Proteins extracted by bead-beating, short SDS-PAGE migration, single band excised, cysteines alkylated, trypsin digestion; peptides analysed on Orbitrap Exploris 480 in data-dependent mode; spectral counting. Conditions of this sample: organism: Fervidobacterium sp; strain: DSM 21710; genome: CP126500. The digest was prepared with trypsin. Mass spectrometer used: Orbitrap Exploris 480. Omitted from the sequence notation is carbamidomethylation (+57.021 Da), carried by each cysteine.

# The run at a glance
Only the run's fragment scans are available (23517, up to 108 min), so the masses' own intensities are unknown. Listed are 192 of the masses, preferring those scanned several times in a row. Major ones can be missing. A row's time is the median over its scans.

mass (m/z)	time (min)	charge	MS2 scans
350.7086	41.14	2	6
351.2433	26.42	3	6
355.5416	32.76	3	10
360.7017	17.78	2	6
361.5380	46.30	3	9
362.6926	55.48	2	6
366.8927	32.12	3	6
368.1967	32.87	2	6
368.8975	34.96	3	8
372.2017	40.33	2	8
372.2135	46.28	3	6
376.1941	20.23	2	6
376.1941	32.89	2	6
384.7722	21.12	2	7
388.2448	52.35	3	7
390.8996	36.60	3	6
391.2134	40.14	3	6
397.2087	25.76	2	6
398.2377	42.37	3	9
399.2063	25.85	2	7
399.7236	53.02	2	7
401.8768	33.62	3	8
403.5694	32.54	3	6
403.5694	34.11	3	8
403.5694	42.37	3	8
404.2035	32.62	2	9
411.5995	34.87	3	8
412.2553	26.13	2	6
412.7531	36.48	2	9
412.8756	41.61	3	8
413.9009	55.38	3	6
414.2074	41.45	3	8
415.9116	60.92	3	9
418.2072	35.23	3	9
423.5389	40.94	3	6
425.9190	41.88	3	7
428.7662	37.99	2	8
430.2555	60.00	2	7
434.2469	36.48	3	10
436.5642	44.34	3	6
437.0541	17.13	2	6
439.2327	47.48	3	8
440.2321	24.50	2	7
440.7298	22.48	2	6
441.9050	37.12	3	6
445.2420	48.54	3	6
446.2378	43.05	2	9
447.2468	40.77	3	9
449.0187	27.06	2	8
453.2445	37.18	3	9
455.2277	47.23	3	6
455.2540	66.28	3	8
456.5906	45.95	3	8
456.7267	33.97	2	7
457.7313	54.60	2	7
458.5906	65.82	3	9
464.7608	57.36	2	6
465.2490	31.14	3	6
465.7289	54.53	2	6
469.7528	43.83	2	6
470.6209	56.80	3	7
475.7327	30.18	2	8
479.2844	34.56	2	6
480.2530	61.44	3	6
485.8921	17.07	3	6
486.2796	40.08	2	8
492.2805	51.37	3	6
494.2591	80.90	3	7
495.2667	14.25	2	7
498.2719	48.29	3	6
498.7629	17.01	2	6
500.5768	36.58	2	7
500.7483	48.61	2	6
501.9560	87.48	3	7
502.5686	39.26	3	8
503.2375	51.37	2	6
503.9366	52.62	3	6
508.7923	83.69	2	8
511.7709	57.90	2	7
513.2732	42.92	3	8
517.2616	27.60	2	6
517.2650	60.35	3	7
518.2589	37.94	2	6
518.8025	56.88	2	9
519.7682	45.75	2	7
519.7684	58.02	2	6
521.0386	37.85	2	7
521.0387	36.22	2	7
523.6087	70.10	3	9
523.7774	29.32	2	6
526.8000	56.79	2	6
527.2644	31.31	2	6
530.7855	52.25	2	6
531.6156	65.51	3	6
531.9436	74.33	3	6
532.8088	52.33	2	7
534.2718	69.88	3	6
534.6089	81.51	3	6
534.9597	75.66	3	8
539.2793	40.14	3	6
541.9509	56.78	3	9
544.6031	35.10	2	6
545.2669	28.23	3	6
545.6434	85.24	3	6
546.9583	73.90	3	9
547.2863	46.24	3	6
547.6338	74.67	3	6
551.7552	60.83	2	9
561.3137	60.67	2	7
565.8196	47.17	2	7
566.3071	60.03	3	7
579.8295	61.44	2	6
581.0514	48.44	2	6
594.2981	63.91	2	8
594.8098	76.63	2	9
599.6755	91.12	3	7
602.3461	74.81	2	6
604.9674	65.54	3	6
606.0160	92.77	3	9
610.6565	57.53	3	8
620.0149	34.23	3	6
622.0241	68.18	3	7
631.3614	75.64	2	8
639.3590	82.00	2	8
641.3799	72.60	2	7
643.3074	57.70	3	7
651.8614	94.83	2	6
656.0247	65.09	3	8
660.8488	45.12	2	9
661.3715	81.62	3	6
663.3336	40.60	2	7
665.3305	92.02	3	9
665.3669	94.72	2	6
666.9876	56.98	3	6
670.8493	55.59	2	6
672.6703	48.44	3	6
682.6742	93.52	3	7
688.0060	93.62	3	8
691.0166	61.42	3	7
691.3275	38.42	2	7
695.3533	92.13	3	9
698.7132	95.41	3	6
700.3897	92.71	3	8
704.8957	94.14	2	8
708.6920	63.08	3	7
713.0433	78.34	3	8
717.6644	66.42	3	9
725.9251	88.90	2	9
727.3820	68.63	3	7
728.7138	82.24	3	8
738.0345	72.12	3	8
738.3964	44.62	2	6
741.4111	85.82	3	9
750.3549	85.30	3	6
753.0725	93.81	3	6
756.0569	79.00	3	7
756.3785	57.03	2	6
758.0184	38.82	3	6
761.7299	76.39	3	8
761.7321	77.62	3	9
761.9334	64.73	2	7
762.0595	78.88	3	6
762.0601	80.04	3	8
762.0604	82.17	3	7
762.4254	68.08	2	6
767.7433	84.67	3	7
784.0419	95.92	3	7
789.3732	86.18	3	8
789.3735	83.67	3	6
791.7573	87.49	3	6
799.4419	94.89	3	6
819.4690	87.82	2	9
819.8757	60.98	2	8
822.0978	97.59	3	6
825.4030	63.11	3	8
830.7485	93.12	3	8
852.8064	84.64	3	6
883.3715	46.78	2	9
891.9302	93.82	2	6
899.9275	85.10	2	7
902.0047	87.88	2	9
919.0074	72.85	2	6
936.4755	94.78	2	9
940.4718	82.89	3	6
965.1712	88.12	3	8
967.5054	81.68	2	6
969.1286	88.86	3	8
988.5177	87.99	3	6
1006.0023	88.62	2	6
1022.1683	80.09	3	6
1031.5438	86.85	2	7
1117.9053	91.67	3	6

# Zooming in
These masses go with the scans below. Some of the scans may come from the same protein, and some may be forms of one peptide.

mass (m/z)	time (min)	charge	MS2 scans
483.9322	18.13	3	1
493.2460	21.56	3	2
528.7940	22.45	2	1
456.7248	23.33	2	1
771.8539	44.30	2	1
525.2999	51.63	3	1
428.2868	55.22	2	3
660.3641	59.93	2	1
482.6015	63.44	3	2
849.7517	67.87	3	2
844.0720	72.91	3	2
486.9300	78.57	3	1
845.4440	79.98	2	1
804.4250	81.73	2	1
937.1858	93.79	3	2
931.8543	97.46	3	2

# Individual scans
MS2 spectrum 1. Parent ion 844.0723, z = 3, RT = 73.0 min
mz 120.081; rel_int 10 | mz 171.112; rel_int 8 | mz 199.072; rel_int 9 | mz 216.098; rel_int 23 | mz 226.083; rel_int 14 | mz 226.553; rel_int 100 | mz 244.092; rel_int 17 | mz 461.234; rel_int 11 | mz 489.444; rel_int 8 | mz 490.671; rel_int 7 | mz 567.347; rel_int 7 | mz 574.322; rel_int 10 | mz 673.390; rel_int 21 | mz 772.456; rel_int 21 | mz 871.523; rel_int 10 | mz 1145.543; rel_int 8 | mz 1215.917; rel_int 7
Labelled peaks: 120.081 immonium F; 216.098 a2; 226.083 b2-H2O; 244.092 b2; 461.234 y4; 574.322 y5; 673.390 y6; 772.456 y7; 871.523 y8
Top candidate: NEPTWSPHYDNGNFVVVINAEK, 90%

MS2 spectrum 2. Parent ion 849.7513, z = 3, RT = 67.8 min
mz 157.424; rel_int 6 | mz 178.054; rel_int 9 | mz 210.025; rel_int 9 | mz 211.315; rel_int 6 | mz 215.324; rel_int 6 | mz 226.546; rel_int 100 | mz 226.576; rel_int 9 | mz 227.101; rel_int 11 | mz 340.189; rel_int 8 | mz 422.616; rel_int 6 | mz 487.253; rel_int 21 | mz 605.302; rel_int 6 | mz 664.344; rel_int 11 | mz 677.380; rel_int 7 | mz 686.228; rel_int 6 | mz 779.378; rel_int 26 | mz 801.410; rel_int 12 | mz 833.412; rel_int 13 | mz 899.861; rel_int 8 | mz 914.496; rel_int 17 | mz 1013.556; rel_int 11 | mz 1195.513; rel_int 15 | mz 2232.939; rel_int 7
Labelled peaks: 340.189 internal PEL; 487.253 y5; 801.410 y8; 914.496 y9; 1013.556 y10; 1195.513 b10
Top candidate: KYTCEGQDVNPELVISNIPDGAK, 60%

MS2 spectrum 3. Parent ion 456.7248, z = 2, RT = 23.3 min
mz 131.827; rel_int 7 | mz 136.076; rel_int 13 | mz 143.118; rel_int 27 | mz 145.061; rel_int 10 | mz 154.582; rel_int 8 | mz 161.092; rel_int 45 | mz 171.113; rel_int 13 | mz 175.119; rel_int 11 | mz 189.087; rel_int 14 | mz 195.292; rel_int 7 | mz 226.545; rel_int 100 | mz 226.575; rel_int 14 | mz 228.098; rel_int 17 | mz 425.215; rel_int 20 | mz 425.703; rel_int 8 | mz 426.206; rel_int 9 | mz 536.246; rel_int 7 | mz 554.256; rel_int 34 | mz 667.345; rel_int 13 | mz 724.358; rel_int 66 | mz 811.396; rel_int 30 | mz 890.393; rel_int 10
Labelled peaks: 136.076 immonium Y; 143.118 internal GL-CO; 145.061 internal SG; 161.092 a2; 171.113 internal GL; 175.119 y1; 189.087 b2; 228.098 b3-H2O; 425.215 y3; 536.246 y4-H2O; 554.256 y4; 667.345 y5; 724.358 y6; 811.396 y7
Top candidate: TSGLESYR, 99%

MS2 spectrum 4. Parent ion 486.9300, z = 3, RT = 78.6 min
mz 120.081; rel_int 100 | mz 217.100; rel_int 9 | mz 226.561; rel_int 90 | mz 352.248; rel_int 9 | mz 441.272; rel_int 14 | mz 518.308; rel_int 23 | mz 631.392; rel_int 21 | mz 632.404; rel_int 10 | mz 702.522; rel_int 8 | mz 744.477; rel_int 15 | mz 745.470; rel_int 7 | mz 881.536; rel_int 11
Labelled peaks: 120.081 immonium F; 441.272 y7 2+; 518.308 y4; 631.392 y5; 744.477 y6; 881.536 y7
Top candidate: FDDTVHILPVFR, 90%

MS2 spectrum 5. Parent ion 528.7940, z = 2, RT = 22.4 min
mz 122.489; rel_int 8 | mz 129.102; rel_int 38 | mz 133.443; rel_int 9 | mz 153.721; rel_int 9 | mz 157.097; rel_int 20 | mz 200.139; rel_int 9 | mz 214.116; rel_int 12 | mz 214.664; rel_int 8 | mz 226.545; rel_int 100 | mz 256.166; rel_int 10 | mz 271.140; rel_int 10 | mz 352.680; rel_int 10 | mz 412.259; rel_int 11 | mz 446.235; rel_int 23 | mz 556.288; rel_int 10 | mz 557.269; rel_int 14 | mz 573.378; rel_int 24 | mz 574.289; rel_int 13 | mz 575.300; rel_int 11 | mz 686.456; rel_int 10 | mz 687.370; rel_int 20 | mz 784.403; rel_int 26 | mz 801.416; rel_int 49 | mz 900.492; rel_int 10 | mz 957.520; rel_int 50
Labelled peaks: 129.102 a2; 157.097 b2; 256.166 b3; 271.140 internal GVN; 446.235 y4; 557.269 y5-NH3; 574.289 y5; 687.370 y6; 784.403 y7-NH3; 801.416 y7; 900.492 y8; 957.520 y9
Top candidate: VGVNLQNGQK, 99%

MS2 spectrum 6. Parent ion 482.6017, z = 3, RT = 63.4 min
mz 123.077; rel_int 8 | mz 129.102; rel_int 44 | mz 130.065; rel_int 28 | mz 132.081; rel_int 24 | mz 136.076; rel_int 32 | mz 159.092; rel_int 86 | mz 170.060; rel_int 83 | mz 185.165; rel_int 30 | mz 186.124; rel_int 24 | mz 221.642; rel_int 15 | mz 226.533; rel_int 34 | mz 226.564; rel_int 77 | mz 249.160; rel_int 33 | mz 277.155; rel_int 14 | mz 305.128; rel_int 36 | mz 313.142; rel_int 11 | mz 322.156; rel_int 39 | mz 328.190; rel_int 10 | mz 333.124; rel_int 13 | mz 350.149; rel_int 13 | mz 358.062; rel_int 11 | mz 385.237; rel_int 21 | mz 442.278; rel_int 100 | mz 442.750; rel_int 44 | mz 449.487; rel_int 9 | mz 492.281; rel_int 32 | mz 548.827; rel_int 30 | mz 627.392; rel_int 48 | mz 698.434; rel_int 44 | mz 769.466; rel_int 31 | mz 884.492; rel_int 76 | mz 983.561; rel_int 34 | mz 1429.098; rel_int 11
Labelled peaks: 136.076 immonium Y; 159.092 immonium W; 186.124 internal GK; 221.642 y4 2+; 249.160 internal YL-CO; 277.155 internal YL; 322.156 a2; 350.149 b2; 385.237 y8 2+; 442.278 y4; 442.750 y9 2+; 492.281 y10 2+; 548.827 y11 2+; 627.392 y6; 698.434 y7; 769.466 y8; 884.492 y9; 983.561 y10
Top candidate: WYLVDAAGKPLGR, 99%

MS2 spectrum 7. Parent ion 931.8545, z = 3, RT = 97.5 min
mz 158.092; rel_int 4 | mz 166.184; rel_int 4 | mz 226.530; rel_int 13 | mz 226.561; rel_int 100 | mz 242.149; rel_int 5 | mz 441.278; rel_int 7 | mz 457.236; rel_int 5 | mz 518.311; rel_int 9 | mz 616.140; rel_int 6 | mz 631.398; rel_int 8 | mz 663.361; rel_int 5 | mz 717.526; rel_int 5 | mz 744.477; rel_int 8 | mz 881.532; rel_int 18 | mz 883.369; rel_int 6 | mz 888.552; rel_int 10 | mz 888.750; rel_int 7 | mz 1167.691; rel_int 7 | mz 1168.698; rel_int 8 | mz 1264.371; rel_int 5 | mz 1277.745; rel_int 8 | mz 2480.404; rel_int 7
Labelled peaks: 158.092 y1-NH3; 242.149 b2; 441.278 y7 2+; 518.311 y4; 631.398 y5; 744.477 y6; 881.532 y7
Top candidate: LQTM[Oxidation]ITRPIIPAFDDALHILPVFR, 55%; else LQTMITRPLIPAFDDTVHILPVFR, 5%
More than one peptide fits the precursor and some of the fragments.

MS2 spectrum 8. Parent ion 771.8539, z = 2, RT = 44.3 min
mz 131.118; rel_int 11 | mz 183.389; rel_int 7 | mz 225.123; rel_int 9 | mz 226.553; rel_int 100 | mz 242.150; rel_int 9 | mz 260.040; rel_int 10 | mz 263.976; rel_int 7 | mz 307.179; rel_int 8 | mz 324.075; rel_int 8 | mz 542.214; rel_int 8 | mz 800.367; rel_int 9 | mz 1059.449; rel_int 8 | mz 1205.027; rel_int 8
Labelled peaks: 225.123 b2-NH3; 242.150 b2; 800.367 b8; 1059.449 y9
Top candidate: LQNGAMQGYNDFGK, 60%

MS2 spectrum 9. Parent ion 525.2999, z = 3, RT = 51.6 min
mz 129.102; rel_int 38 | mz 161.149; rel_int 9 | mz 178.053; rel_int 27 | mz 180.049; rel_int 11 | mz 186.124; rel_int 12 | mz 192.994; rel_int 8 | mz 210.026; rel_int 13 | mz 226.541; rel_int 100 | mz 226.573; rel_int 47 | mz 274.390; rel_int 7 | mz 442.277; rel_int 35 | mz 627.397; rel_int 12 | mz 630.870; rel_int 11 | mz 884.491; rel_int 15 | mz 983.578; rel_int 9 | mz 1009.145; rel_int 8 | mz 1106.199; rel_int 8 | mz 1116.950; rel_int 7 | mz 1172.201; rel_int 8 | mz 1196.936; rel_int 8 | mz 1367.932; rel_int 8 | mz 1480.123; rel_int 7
Relative to scan 6, this peptide measures about 128.09 Da heavier. Recurring here: that scan's y4, y6, y9 and y10.
Labelled peaks: 442.277 y4; 627.397 y6; 884.491 y9; 983.578 y10
Top candidate: KWYLVDAAGKPLGR, 90%

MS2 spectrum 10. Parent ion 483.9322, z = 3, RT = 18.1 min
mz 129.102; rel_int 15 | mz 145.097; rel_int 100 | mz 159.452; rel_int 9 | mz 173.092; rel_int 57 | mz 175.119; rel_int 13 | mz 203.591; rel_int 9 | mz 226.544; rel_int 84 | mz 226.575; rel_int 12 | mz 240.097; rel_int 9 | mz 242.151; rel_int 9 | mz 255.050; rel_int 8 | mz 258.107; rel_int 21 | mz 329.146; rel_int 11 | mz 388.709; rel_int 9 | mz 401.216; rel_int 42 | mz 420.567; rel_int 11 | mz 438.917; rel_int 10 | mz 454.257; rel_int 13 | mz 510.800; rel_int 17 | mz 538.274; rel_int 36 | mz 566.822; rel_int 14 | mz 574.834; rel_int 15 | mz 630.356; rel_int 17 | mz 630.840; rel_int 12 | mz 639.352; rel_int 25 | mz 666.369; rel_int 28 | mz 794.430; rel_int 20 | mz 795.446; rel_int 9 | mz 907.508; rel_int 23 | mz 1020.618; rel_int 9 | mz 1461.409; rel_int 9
Labelled peaks: 145.097 a2; 173.092 b2; 175.119 y1; 240.097 internal EQ-H2O; 242.151 internal QI; 258.107 internal EQ; 329.146 internal AEQ; 388.709 y6-H2O 2+; 401.216 y3; 454.257 y7 2+; 510.800 y8 2+; 538.274 y4; 574.834 y9 2+; 630.356 y10-H2O 2+; 630.840 y10-NH3 2+; 639.352 y10 2+; 666.369 y5; 794.430 y6; 907.508 y7
Top candidate: TAEQILQKHPER, 99%

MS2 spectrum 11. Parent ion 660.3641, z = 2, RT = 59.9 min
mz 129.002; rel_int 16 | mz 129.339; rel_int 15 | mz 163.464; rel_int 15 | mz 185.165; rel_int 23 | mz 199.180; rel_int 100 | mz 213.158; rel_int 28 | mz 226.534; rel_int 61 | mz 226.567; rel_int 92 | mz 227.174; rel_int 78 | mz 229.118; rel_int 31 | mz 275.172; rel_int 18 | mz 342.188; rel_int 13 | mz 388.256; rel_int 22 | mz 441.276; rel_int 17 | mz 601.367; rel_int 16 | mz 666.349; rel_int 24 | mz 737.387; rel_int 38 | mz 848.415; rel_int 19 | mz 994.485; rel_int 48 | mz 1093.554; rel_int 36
Labelled peaks: 185.165 internal LV-CO; 199.180 a2; 213.158 internal LV; 227.174 b2; 229.118 internal VE; 275.172 y3; 388.256 y4; 666.349 y6; 737.387 y7; 848.415 y8-NH3; 994.485 y9; 1093.554 y10
Top candidate: ILVEQAYDLGAK, 99%

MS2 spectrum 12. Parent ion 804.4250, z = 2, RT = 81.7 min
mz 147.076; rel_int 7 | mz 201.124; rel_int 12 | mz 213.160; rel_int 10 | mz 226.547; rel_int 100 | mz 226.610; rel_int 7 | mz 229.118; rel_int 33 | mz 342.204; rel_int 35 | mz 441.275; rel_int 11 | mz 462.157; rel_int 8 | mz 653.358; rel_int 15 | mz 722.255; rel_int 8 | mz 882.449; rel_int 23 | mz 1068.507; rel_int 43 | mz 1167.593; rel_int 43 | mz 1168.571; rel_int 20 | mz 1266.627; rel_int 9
Labelled peaks: 201.124 a2; 213.160 internal VL; 229.118 b2; 342.204 b3; 441.275 b4; 653.358 y5; 882.449 y7; 1068.507 y8; 1167.593 y9; 1266.627 y10
Top candidate: EVLVVWNDTYITR, 99%

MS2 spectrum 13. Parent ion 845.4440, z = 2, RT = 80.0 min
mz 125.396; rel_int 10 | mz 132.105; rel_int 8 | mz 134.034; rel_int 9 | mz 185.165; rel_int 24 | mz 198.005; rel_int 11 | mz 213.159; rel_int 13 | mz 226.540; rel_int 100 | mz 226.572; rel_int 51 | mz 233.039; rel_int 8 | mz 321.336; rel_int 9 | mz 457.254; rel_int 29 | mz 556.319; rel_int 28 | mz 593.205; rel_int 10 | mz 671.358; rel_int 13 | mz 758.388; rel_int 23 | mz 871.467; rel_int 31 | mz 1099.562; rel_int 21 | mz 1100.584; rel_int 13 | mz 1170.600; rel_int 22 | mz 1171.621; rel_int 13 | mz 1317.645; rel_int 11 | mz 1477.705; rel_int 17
Labelled peaks: 185.165 a2; 213.159 b2; 457.254 y4; 556.319 y5; 671.358 y6; 758.388 y7; 871.467 y8; 1099.562 y10; 1170.600 y11; 1477.705 y14
Top candidate: LVGSYADLLSDVPANR, 99%

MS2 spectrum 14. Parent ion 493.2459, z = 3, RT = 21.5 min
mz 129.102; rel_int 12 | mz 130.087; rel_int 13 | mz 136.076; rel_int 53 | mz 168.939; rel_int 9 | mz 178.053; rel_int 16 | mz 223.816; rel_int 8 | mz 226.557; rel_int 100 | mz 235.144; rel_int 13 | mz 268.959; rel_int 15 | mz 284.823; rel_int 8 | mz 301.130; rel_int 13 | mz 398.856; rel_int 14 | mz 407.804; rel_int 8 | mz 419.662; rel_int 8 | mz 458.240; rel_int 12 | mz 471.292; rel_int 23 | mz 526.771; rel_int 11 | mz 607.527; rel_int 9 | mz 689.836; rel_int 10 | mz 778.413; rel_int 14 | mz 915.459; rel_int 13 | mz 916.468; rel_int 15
Labelled peaks: 129.102 y1-H2O; 130.087 y1-NH3; 136.076 immonium Y; 235.144 a2; 301.130 internal YH; 458.240 y9 2+; 471.292 y5; 526.771 y10 2+; 689.836 y12 2+; 778.413 y8; 915.459 y9
Top candidate: VYYHHSGYPGGLK, 90%

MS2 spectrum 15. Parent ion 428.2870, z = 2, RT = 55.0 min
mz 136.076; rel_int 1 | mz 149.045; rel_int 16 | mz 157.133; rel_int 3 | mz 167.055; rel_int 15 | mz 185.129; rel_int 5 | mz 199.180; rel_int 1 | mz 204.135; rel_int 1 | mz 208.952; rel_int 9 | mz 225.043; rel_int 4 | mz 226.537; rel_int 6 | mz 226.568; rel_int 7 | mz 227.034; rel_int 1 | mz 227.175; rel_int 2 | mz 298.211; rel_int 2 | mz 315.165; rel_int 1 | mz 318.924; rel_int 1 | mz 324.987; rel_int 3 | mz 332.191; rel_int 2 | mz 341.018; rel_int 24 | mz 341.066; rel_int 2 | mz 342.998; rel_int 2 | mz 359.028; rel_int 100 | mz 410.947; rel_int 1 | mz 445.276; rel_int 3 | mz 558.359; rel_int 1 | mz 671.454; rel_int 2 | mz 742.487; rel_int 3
Labelled peaks: 157.133 a2; 185.129 b2; 204.135 y2; 298.211 b3; 315.165 y3-NH3; 332.191 y3; 445.276 y4; 558.359 y5; 671.454 y6; 742.487 y7
Top candidate: IALLLQGK, 90%

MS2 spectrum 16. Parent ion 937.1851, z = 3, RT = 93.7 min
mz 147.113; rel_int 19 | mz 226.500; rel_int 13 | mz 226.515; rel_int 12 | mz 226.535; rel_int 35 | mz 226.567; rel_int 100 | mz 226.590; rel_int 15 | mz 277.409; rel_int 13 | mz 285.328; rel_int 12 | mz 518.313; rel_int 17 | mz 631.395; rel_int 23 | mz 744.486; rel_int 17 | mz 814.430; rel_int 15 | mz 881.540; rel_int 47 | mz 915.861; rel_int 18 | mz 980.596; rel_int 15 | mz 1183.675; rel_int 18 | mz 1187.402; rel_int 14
Compared with scan 4, the neutral mass is about 1350.77 Da heavier. Shared peaks include that scan's y4, y5, y6 and y7.
Labelled peaks: 518.313 y4; 631.395 y5; 744.486 y6; 881.540 y7; 915.861 prec-CH4SO 3+; 980.596 y8; 1183.675 b10
Top candidate: LQTM[Oxidation]ITRPLIPAFDDTVHILPVFR, 90%

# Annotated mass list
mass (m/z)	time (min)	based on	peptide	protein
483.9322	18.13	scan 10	TAEQILQKHPER	rplM
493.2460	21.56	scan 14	VYYHHSGYPGGLK	rplM
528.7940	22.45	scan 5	VGVNLQNGQK	Aminopeptidase (A0A7C4RZC3)
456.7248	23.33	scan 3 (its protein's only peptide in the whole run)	TSGLESYR	Histidine triad nucleotide-binding protein (A0A7V4KF14) (rests on one peptide)
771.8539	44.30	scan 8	LQNGAMQGYNDFGK (uncertain)	YbhB/YbcL family Raf kinase inhibitor-like protein (A0A7V4KDQ8), if the peptide is right
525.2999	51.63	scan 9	KWYLVDAAGKPLGR	rplM
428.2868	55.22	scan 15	IALLLQGK	rplM
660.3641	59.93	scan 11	ILVEQAYDLGAK	Aminopeptidase (A0A7C4RZC3)
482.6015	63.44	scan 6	WYLVDAAGKPLGR	rplM
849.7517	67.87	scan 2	KYTCEGQDVNPELVISNIPDGAK (uncertain)	YbhB/YbcL family Raf kinase inhibitor-like protein (A0A7V4KDQ8), if the peptide is right
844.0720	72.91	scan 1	NEPTWSPHYDNGNFVVVINAEK	rplM
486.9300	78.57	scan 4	FDDTVHILPVFR	Uncharacterized protein (A0A7C4RV44)
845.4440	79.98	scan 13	LVGSYADLLSDVPANR	Aminopeptidase (A0A7C4RZC3)
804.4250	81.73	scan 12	EVLVVWNDTYITR	Aminopeptidase (A0A7C4RZC3)
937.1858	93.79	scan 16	LQTM[Oxidation]ITRPLIPAFDDTVHILPVFR	Uncharacterized protein (A0A7C4RV44)
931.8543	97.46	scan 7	LQTM[Oxidation]ITRPIIPAFDDALHILPVFR (uncertain)	-

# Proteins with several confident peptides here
- Scans 1, 6, 9, 10, 14 and 15: 6 peptides of Large ribosomal subunit protein uL13 (rplM, A0A7V4NFN8, Fervidobacterium pennivorans). These scans cover residues 19-32, 37-66, 78-90 and 93-104 of its 148 residues.
- Scans 4 and 16: 2 peptides of Uncharacterized protein (ENT77_00505, A0A7C4RV44, Fervidobacterium thailandense). These scans cover residues 246-269 of its 444 residues.
- Scans 5, 11, 12 and 13: 4 peptides of Aminopeptidase (ENT72_04665, A0A7C4RZC3, Fervidobacterium pennivorans). These scans cover residues 16-25, 40-64 and 99-114 of its 398 residues.